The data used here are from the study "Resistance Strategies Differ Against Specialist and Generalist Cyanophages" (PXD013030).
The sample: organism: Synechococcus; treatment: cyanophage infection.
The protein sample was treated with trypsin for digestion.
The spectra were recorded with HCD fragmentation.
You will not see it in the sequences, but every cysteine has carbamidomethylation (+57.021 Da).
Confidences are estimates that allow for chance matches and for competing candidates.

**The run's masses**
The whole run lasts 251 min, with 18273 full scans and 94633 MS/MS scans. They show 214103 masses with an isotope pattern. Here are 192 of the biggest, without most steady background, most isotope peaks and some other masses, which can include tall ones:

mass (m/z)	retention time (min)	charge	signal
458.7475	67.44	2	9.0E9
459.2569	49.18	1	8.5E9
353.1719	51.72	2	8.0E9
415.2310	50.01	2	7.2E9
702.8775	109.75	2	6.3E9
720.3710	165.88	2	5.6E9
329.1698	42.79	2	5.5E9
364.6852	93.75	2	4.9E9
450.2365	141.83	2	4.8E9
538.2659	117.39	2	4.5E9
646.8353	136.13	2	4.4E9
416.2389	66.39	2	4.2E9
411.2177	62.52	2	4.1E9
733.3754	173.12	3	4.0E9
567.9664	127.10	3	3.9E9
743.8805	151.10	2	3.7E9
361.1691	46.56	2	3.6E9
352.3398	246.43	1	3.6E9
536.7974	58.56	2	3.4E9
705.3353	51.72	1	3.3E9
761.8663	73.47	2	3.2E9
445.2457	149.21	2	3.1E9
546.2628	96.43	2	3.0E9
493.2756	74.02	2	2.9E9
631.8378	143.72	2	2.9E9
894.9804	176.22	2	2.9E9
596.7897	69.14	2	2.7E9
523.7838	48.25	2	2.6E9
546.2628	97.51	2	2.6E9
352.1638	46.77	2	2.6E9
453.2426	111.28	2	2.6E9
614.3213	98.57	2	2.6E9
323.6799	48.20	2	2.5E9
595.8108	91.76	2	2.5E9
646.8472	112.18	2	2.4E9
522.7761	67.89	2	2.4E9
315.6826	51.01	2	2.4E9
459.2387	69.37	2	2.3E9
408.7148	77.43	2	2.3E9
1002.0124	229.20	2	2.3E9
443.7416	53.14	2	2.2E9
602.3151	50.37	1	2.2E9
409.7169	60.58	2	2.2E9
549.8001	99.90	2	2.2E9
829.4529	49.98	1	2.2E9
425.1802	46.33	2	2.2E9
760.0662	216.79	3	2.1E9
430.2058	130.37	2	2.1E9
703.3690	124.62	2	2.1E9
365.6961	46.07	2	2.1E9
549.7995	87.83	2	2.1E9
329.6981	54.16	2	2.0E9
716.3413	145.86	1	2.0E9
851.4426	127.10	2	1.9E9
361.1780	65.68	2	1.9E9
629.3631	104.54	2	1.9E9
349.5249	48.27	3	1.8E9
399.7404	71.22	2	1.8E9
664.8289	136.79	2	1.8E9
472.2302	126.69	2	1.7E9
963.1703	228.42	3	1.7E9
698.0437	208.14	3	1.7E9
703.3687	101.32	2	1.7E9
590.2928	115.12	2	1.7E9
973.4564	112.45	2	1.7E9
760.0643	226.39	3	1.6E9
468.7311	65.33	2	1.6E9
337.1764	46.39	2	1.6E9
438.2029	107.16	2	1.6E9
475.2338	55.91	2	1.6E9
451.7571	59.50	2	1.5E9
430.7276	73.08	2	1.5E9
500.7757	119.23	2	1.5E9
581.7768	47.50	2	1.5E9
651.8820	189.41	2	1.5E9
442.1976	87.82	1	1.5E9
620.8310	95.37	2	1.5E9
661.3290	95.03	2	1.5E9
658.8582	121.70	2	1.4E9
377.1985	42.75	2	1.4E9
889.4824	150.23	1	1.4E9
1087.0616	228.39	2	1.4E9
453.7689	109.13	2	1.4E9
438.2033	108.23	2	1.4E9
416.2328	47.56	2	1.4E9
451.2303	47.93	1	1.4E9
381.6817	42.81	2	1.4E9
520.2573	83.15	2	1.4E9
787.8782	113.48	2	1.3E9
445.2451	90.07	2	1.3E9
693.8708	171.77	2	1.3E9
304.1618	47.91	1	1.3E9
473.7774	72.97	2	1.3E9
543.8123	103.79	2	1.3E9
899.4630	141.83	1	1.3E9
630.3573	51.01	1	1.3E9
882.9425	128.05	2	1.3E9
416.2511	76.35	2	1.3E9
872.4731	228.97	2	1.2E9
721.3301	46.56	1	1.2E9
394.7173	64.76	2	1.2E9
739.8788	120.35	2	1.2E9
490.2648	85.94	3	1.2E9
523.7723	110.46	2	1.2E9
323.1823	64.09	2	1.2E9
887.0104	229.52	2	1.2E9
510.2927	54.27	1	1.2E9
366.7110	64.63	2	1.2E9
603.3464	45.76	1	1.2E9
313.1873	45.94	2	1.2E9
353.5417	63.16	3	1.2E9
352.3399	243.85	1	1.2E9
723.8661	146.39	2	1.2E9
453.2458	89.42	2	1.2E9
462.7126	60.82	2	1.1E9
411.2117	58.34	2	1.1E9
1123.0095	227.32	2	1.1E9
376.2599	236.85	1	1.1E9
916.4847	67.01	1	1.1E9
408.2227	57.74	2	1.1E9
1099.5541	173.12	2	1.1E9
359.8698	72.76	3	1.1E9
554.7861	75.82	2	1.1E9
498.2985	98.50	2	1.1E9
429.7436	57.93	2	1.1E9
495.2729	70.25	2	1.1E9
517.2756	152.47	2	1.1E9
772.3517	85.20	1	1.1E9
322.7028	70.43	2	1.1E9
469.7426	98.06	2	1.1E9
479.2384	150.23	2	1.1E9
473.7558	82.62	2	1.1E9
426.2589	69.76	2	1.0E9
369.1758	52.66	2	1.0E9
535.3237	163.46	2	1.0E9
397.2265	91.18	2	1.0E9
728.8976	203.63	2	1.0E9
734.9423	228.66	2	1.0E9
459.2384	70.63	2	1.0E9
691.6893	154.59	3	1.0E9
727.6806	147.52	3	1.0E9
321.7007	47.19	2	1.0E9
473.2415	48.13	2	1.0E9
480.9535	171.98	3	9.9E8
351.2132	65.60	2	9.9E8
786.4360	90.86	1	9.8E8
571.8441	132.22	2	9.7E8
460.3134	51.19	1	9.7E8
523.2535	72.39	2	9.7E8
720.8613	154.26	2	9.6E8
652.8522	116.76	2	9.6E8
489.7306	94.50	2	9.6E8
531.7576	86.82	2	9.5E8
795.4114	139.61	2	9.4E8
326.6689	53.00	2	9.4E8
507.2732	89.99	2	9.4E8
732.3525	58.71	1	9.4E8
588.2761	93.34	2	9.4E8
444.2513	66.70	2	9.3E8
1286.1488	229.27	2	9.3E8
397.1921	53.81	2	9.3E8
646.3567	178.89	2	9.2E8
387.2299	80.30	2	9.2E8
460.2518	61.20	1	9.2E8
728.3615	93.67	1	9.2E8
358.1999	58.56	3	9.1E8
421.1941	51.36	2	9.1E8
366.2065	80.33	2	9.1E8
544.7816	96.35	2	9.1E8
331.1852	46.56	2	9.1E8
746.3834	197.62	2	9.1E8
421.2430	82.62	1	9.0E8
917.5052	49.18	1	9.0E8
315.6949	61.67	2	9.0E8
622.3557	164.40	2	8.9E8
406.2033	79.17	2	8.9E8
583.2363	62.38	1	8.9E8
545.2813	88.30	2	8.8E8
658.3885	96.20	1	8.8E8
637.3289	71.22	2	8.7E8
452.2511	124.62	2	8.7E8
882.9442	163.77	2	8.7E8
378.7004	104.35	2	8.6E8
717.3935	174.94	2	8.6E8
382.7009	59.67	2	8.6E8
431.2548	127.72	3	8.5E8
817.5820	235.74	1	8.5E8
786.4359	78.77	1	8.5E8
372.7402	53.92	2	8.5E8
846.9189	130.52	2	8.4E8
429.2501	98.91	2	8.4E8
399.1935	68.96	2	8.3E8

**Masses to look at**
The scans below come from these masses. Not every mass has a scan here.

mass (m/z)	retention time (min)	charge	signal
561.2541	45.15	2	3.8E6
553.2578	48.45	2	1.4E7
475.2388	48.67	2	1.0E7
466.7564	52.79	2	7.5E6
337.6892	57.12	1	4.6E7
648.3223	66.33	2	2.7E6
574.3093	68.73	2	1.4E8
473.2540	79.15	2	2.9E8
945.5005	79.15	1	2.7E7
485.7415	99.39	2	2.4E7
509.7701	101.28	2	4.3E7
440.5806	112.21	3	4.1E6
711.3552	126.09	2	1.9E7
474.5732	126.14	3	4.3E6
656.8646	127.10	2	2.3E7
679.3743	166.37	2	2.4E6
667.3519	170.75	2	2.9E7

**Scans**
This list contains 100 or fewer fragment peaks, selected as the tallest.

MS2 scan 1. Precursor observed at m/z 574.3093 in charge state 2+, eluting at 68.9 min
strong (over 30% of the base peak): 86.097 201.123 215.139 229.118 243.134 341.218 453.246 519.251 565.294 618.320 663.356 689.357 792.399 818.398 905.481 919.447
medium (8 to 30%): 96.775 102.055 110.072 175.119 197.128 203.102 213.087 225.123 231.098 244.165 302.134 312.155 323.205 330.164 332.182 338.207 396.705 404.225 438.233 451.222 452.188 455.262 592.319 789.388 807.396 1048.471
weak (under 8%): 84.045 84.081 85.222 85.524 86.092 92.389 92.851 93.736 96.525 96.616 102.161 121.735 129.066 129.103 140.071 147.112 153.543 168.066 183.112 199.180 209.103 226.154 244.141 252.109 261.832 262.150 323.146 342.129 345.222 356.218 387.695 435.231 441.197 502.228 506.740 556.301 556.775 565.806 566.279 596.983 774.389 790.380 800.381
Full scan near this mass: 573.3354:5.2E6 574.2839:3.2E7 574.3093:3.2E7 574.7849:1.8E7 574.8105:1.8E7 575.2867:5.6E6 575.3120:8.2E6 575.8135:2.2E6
Interpretation: unidentified

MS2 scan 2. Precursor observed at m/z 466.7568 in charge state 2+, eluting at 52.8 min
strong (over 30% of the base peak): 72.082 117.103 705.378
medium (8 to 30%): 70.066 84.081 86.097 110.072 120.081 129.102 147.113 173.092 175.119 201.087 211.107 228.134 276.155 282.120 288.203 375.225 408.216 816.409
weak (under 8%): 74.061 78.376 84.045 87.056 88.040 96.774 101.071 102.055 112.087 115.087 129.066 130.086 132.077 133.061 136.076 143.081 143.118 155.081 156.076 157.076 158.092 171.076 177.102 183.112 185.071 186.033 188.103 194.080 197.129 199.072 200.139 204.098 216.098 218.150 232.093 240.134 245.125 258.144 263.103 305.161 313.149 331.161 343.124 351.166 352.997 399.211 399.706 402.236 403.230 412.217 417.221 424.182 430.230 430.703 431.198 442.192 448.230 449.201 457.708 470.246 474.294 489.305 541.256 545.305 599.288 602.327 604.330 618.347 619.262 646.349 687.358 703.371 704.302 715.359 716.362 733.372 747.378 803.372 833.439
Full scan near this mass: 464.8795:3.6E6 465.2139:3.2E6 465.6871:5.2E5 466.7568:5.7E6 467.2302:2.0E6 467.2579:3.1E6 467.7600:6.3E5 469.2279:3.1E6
Interpretation: VQSGSVVEK (0.99)
Peak identities: 147.11 y1 | 276.16 y2 | 375.23 y3 | 474.29 y4 | 618.35 y6 | 705.38 y7 | 833.44 y8 | 417.22 y8^2 | 228.13 b2 | 129.10 y1-H2O | 130.09 y1-NH3 | 258.14 y2-H2O | 816.41 y8-NH3 | 408.22 y8-H2O^2 | 211.11 b2-NH3 | 442.19 b5-NH3 | 541.26 b6-NH3 | 200.14 a2 | 188.10 QS-CO internal | 216.10 QS internal | 232.09 SGS internal | 331.16 SGSV internal | 72.08 imm(V) | 84.05 imm(E-H2O) | 84.08 imm(K-NH3) | 101.07 imm(Q) | 102.06 imm(E)

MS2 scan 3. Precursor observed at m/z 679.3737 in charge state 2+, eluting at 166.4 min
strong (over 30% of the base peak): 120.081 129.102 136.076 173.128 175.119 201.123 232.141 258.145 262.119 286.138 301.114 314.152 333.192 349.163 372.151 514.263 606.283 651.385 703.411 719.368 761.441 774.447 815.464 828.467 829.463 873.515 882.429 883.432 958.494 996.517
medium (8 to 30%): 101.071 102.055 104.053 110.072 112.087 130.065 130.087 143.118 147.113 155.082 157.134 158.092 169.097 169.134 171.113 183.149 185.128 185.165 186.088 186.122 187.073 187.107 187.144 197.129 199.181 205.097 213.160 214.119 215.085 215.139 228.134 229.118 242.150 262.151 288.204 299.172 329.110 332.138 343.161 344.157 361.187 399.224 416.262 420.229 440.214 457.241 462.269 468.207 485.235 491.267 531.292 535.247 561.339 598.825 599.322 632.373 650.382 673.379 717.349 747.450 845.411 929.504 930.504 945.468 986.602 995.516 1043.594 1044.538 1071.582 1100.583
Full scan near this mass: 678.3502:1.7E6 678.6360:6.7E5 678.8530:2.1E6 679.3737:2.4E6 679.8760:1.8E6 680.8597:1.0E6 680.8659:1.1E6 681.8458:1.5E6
Interpretation: ADNALVAAAVLSSR (0.99)
Peak identities: 175.12 y1 | 262.15 y2 | 462.27 y4 | 561.34 y5 | 632.37 y6 | 703.41 y7 | 774.45 y8 | 873.52 y9 | 986.60 y10 | 187.07 b2 | 301.11 b3 | 372.15 b4 | 485.24 b5 | 158.09 y1-NH3 | 468.21 b5-NH3 | 344.16 a4 | 457.24 a5 | 214.12 AAA internal | 242.15 VAA internal | 299.17 NAL internal | 112.09 imm(R-NH3)

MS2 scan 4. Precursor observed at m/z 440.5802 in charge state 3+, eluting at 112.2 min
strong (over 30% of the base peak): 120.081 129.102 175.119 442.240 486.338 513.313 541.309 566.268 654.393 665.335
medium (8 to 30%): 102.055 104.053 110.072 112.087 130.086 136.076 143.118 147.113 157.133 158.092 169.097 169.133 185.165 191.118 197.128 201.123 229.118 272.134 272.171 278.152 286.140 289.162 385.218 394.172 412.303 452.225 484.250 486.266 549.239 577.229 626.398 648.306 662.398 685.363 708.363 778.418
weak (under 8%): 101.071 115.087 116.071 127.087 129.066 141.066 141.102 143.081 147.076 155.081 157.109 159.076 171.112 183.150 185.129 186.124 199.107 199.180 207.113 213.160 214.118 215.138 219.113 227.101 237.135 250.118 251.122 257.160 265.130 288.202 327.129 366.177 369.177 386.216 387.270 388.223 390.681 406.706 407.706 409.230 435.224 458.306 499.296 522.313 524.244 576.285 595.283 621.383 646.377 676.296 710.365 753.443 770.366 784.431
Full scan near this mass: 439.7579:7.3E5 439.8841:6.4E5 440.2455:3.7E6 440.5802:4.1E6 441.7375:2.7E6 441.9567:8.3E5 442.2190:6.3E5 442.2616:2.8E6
Interpretation: RLDGVIVNYNR with an M+1 precursor (0.99)
Peak identities: 175.12 y1 | 289.16 y2 | 452.23 y3 | 566.27 y4 | 665.34 y5 | 778.42 y6 | 385.22 b3 | 442.24 b4 | 541.31 b5 | 654.39 b6 | 157.11 y1-H2O | 158.09 y1-NH3 | 272.13 y2-NH3 | 549.24 y4-NH3 | 648.31 y5-NH3 | 127.09 b2-NH3^2 | 513.31 a5 | 626.40 a6 | 286.14 LDG internal | 112.09 imm(R-NH3) | 136.08 imm(Y)

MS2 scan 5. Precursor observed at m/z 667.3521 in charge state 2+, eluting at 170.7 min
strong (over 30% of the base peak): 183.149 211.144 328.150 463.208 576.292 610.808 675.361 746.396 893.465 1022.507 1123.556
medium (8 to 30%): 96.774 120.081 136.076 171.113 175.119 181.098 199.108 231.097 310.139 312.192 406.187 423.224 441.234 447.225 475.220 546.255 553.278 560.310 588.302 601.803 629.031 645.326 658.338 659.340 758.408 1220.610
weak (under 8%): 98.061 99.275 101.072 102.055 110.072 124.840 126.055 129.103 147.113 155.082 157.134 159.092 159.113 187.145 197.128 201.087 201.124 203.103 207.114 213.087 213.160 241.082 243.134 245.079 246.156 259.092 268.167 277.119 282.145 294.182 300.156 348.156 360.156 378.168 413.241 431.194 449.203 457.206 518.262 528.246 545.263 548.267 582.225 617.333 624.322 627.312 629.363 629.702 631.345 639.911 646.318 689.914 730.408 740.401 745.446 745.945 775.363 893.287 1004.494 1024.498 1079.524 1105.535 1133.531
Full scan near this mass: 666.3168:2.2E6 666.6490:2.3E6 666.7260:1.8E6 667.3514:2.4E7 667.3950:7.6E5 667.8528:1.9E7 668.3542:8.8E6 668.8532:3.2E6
Interpretation: unidentified

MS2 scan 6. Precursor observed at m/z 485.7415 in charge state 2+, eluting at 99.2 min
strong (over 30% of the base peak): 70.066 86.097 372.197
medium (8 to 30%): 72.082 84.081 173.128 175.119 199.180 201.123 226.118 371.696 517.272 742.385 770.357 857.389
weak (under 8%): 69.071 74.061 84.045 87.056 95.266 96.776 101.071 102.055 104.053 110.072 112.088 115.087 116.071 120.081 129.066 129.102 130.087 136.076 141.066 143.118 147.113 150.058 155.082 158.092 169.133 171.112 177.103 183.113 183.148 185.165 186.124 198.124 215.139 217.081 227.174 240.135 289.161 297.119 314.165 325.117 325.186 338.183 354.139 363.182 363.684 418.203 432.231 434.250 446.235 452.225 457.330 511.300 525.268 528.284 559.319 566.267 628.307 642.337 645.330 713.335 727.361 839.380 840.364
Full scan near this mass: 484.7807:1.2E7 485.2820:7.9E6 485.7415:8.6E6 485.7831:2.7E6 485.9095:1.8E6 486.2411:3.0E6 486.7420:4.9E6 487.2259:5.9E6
Interpretation: ISGFNNYR (0.99)
Peak identities: 175.12 y1 | 338.18 y2 | 452.23 y3 | 566.27 y4 | 713.34 y5 | 770.36 y6 | 857.39 y7 | 201.12 b2 | 158.09 y1-NH3 | 839.38 y7-H2O | 840.36 y7-NH3 | 183.11 b2-H2O | 240.14 b3-H2O | 173.13 a2 | 86.10 imm(L/I) | 87.06 imm(N) | 112.09 imm(R-NH3) | 120.08 imm(F) | 136.08 imm(Y)

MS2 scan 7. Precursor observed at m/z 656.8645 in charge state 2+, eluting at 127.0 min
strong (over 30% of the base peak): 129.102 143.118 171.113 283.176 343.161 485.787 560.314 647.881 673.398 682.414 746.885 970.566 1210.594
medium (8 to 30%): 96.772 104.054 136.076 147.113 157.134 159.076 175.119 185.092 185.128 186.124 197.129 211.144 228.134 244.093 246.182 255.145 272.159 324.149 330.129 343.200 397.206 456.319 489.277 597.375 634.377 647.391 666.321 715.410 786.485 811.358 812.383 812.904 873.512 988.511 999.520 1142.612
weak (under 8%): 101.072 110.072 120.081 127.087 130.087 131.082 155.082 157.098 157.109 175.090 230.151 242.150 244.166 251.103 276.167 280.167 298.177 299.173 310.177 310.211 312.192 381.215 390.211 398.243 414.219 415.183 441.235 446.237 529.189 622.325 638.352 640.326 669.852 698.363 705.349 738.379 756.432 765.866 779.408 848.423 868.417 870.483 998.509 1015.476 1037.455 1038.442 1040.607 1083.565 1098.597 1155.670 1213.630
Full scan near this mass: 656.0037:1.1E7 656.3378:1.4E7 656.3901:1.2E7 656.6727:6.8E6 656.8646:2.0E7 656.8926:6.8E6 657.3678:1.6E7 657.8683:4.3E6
Interpretation: VAGDPSILAVNTR (0.95)
Peak identities: 175.12 y1 | 276.17 y2 | 390.21 y3 | 489.28 y4 | 560.31 y5 | 673.40 y6 | 786.49 y7 | 873.51 y8 | 970.57 y9 | 485.79 y9^2 | 1142.61 y11 | 171.11 b2 | 228.13 b3 | 343.16 b4 | 640.33 b7 | 157.11 y1-H2O | 622.33 b7-H2O | 143.12 a2 | 244.09 AGD internal | 280.17 PSI-H2O internal | 298.18 PSI internal | 398.24 LAVN internal

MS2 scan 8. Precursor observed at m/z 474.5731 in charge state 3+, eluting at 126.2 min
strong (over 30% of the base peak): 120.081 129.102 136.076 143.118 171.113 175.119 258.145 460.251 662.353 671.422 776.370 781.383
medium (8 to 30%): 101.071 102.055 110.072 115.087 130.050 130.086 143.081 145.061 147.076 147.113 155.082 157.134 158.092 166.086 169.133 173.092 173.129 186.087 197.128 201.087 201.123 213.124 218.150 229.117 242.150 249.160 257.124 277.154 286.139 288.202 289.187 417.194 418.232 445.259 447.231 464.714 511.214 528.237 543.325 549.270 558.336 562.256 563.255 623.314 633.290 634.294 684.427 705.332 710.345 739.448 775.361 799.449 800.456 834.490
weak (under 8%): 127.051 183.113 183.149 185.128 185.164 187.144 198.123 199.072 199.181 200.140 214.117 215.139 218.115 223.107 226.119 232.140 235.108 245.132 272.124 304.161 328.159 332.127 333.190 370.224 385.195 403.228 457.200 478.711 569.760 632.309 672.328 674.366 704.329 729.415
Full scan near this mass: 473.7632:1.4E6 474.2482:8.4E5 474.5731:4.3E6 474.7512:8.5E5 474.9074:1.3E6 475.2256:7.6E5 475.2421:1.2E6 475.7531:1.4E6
Interpretation: AEAANALASYGVER (0.99)
Peak identities: 175.12 y1 | 304.16 y2 | 403.23 y3 | 460.25 y4 | 623.31 y5 | 710.35 y6 | 781.38 y7 | 201.09 b2 | 272.12 b3 | 457.20 b5 | 528.24 b6 | 158.09 y1-NH3 | 511.21 b6-NH3 | 173.09 a2 | 102.06 imm(E) | 136.08 imm(Y)

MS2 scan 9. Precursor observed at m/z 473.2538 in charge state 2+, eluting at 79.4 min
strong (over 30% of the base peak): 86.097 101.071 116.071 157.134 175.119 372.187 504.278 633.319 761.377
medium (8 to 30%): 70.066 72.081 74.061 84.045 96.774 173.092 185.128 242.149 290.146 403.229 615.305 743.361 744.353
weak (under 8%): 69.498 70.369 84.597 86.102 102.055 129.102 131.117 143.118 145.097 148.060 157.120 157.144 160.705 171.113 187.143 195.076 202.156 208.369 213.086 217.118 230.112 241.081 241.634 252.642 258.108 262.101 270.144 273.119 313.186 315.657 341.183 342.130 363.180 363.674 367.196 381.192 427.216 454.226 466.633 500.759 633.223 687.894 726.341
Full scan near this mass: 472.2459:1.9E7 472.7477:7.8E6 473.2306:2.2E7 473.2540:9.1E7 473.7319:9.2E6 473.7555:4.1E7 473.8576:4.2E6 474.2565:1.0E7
Interpretation: ALQETIDR (0.95)
Peak identities: 175.12 y1 | 290.15 y2 | 403.23 y3 | 504.28 y4 | 252.64 y4^2 | 633.32 y5 | 761.38 y6 | 381.19 y6^2 | 185.13 b2 | 313.19 b3 | 273.12 y2-NH3 | 615.31 y5-H2O | 743.36 y6-H2O | 744.35 y6-NH3 | 372.19 y6-H2O^2 | 157.13 a2 | 230.11 QE-CO internal | 242.15 LQ internal | 258.11 QE internal | 74.06 imm(T) | 84.05 imm(E-H2O) | 86.10 imm(L/I) | 101.07 imm(Q) | 102.06 imm(E)

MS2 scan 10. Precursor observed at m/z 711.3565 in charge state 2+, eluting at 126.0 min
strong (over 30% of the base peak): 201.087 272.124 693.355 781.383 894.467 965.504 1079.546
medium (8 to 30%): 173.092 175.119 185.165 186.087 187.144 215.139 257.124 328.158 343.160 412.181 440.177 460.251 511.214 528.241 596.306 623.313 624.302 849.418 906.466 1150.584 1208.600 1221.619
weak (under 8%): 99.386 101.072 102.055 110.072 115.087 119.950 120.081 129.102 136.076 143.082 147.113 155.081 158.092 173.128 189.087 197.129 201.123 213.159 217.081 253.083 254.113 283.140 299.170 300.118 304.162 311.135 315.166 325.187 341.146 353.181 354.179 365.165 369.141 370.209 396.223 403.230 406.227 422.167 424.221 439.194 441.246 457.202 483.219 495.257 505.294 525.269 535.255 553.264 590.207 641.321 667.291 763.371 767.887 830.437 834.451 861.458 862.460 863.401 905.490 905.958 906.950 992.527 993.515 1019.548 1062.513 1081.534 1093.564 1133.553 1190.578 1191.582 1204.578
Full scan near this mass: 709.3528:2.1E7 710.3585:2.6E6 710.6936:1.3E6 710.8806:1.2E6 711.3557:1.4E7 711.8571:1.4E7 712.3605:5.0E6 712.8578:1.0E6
Same neutral mass as scan 8, in a different charge state and at about the same time. The peaks in common include scan 8's b5, b6, y1, y2, y3, y4, y5 and y7.
Interpretation: AEAANALASYGVER (0.99)
Peak identities: 175.12 y1 | 304.16 y2 | 403.23 y3 | 460.25 y4 | 623.31 y5 | 781.38 y7 | 894.47 y8 | 965.50 y9 | 1079.55 y10 | 1150.58 y11 | 1221.62 y12 | 201.09 b2 | 272.12 b3 | 343.16 b4 | 457.20 b5 | 528.24 b6 | 641.32 b7 | 158.09 y1-NH3 | 763.37 y7-H2O | 1062.51 y10-NH3 | 1133.55 y11-NH3 | 254.11 b3-H2O | 439.19 b5-H2O | 440.18 b5-NH3 | 511.21 b6-NH3 | 624.30 b7-NH3 | 173.09 a2 | 315.17 a4 | 115.09 AA-CO internal | 143.08 AA internal | 186.09 AN internal | 257.12 AAN internal | 299.17 NAL internal | 328.16 AANA internal | 370.21 ANAL internal | 102.06 imm(E) | 136.08 imm(Y)

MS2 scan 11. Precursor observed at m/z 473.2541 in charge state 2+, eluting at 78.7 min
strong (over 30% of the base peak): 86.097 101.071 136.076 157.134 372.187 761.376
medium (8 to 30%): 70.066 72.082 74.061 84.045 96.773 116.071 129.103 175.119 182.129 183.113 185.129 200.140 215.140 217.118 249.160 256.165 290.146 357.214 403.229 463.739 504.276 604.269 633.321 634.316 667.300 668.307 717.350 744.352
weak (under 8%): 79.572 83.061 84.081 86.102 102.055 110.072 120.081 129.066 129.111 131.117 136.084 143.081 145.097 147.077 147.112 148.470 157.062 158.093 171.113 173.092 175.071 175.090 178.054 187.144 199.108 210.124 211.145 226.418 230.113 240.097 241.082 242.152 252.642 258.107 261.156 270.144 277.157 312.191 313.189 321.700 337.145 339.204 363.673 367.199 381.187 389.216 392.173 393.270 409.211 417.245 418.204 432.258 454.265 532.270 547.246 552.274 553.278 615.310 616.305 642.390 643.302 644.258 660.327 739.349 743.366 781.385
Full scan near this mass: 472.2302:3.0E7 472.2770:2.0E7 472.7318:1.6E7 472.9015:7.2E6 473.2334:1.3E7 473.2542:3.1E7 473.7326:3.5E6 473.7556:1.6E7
The same precursor as scan 9. Recurring here: that scan's b3, y1, y2, y3, y4, y4^2, y5 and y6.
Interpretation: ALQETIDR (0.90)
Peak identities: 175.12 y1 | 290.15 y2 | 403.23 y3 | 504.28 y4 | 252.64 y4^2 | 633.32 y5 | 761.38 y6 | 185.13 b2 | 313.19 b3 | 158.09 y1-NH3 | 615.31 y5-H2O | 743.37 y6-H2O | 744.35 y6-NH3 | 372.19 y6-H2O^2 | 157.13 a2 | 187.14 TI-CO internal | 215.14 TI internal | 230.11 QE-CO internal | 240.10 QE-H2O internal | 242.15 LQ internal | 258.11 QE internal | 74.06 imm(T) | 84.05 imm(E-H2O) | 86.10 imm(L/I) | 101.07 imm(Q) | 102.06 imm(E)

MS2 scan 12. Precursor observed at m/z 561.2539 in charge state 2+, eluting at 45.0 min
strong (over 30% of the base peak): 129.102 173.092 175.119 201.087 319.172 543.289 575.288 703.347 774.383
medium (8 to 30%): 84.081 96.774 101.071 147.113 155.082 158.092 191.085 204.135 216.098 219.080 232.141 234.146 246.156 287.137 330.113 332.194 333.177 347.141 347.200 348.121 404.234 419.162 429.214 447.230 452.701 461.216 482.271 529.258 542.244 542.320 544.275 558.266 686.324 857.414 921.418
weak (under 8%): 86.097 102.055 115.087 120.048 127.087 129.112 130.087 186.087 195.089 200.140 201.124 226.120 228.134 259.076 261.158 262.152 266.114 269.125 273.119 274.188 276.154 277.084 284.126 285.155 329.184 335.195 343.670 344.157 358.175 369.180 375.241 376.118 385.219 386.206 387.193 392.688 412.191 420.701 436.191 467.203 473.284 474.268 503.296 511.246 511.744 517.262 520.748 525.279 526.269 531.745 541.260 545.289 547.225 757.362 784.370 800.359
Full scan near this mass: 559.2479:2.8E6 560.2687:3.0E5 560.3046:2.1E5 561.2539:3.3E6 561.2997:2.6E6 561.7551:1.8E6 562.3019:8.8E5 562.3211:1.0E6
Interpretation: AEM(ox)AQQQGSR (0.99)
Peak identities: 175.12 y1 | 262.15 y2 | 319.17 y3 | 447.23 y4 | 575.29 y5 | 703.35 y6 | 774.38 y7 | 921.42 y8 | 461.22 y8^2 | 201.09 b2 | 348.12 b3 | 419.16 b4 | 158.09 y1-NH3 | 558.27 y5-NH3 | 686.32 y6-NH3 | 757.36 y7-NH3 | 429.21 y8-CH4SO^2 | 452.70 y8-NH3^2 | 284.13 b3-CH4SO | 330.11 b3-H2O | 173.09 a2 | 529.26 prec-CH4SO^2 | 186.09 QG internal | 191.09 M(ox)A-CO internal | 219.08 M(ox)A internal | 259.08 EM(ox)-H2O internal | 273.12 QGS internal | 277.08 EM(ox) internal | 101.07 imm(Q) | 102.06 imm(E) | 129.11 imm(R)

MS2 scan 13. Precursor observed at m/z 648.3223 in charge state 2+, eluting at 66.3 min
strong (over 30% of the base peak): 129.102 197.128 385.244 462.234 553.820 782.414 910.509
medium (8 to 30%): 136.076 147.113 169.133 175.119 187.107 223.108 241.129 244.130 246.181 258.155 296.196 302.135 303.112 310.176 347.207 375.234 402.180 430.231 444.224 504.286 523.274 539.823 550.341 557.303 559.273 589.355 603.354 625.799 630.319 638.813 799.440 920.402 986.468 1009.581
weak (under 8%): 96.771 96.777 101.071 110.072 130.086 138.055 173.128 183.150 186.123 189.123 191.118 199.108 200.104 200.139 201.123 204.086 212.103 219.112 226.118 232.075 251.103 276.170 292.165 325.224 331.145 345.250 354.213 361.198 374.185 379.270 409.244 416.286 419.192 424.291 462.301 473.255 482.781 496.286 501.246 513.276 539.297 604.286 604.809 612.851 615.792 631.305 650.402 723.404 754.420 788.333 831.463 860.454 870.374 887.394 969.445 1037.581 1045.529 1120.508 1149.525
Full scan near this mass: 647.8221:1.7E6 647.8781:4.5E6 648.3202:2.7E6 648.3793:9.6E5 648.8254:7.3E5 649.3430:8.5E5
Interpretation: SYGQHNTVVYK (0.90)
Peak identities: 147.11 y1 | 310.18 y2 | 409.24 y3 | 723.40 y6 | 860.45 y7 | 1045.53 y9 | 523.27 y9^2 | 604.81 y10^2 | 251.10 b2 | 788.33 b7 | 887.39 b8 | 986.47 b9 | 1149.53 b10 | 129.10 y1-H2O | 130.09 y1-NH3 | 292.17 y2-H2O | 870.37 b8-NH3 | 969.45 b9-NH3 | 223.11 a2 | 101.07 imm(Q) | 110.07 imm(H) | 136.08 imm(Y)

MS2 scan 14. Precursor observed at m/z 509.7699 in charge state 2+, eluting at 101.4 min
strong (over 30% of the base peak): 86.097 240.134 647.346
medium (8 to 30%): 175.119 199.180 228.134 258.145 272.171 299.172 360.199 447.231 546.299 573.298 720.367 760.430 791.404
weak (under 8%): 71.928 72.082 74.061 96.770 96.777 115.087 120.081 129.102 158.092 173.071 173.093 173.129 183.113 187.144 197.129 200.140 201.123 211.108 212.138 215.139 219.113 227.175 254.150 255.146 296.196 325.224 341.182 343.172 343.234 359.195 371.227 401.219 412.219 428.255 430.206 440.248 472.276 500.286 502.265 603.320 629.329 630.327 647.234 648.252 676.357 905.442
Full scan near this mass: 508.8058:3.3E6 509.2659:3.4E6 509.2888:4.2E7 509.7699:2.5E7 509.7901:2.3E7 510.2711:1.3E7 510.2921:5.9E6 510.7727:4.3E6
Interpretation: LNAFATEPR (0.99)
Peak identities: 175.12 y1 | 272.17 y2 | 401.22 y3 | 502.27 y4 | 573.30 y5 | 720.37 y6 | 791.40 y7 | 905.44 y8 | 228.13 b2 | 299.17 b3 | 158.09 y1-NH3 | 255.15 y2-NH3 | 211.11 b2-NH3 | 200.14 a2 | 173.09 AT internal | 219.11 AF internal | 74.06 imm(T) | 86.10 imm(L/I) | 120.08 imm(F)

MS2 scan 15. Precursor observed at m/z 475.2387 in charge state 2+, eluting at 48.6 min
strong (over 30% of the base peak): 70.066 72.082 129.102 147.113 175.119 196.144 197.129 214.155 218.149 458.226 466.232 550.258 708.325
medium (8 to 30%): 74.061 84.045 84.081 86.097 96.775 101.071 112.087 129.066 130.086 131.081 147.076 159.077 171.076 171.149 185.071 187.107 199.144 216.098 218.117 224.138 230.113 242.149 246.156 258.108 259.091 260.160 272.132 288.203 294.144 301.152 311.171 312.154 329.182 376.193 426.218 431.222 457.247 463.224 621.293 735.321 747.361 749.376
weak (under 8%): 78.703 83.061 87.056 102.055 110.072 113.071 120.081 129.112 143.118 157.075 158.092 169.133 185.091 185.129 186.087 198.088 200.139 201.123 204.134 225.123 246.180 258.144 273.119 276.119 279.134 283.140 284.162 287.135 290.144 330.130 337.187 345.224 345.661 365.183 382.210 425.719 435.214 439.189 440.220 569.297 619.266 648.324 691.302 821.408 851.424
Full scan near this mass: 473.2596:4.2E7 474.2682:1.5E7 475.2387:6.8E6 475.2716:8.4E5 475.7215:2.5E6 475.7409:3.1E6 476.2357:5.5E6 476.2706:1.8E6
Interpretation: QISASSSNR (0.95); or QLSASSSNR (0.05)
Peak identities under the best match: 175.12 y1 | 376.19 y3 | 463.22 y4 | 550.26 y5 | 621.29 y6 | 708.33 y7 | 821.41 y8 | 242.15 b2 | 329.18 b3 | 158.09 y1-NH3 | 272.13 y2-NH3 | 691.30 y7-NH3 | 345.66 y7-H2O^2 | 224.14 b2-H2O | 225.12 b2-NH3 | 311.17 b3-H2O | 312.15 b3-NH3 | 382.21 b4-H2O | 101.07 a1 | 214.16 a2 | 466.23 prec-H2O^2 | 84.05 imm(Q-NH3) | 86.10 imm(L/I) | 87.06 imm(N) | 112.09 imm(R-NH3) | 129.11 imm(R)

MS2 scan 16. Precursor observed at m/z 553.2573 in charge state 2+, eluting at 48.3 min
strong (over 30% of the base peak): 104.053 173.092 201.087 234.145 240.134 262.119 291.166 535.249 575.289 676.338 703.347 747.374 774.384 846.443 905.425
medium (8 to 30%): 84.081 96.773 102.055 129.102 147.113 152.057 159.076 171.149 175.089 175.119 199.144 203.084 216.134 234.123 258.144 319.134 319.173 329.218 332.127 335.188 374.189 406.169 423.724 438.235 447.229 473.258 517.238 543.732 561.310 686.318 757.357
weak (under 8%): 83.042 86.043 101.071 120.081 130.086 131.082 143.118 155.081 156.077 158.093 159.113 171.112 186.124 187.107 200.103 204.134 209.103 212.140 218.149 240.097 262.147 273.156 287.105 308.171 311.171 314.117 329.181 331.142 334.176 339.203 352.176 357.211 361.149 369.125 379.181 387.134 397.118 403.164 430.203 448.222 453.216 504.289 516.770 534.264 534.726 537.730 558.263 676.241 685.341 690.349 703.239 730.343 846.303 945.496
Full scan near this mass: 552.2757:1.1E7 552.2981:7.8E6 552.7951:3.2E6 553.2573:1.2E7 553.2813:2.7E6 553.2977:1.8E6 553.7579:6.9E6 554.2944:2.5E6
Relative to scan 12, this peptide measures about 15.99 Da lighter. Recurring here: that scan's b2, y1, y2, y3, y4, y5, y6 and y7. Moved by the same mass, divided by the ion's charge: that scan's b3 to 332.13, b4 to 403.16, y8 to 905.43, y8^2 to 453.22.
Interpretation: AEMAQQQGSR (0.99)
Peak identities: 175.12 y1 | 262.15 y2 | 319.17 y3 | 447.23 y4 | 575.29 y5 | 703.35 y6 | 352.18 y6^2 | 774.38 y7 | 905.43 y8 | 453.22 y8^2 | 201.09 b2 | 332.13 b3 | 403.16 b4 | 158.09 y1-NH3 | 430.20 y4-NH3 | 558.26 y5-NH3 | 685.34 y6-H2O | 686.32 y6-NH3 | 757.36 y7-NH3 | 379.18 y7-NH3^2 | 314.12 b3-H2O | 173.09 a2 | 331.14 MAQ internal | 101.07 imm(Q) | 102.06 imm(E) | 104.05 imm(M)

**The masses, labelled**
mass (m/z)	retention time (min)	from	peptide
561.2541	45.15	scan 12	AEM(ox)AQQQGSR
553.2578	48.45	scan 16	AEMAQQQGSR
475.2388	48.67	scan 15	QISASSSNR
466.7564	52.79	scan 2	VQSGSVVEK
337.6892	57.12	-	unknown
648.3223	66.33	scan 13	SYGQHNTVVYK
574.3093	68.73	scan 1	unknown
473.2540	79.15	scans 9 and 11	ALQETIDR
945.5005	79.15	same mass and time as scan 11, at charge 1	ALQETIDR
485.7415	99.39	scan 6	ISGFNNYR
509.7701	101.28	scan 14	LNAFATEPR
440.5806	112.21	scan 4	RLDGVIVNYNR with an M+1 precursor
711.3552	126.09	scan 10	AEAANALASYGVER
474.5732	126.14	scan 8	AEAANALASYGVER
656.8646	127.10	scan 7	VAGDPSILAVNTR
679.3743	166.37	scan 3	ADNALVAAAVLSSR
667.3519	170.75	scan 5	unknown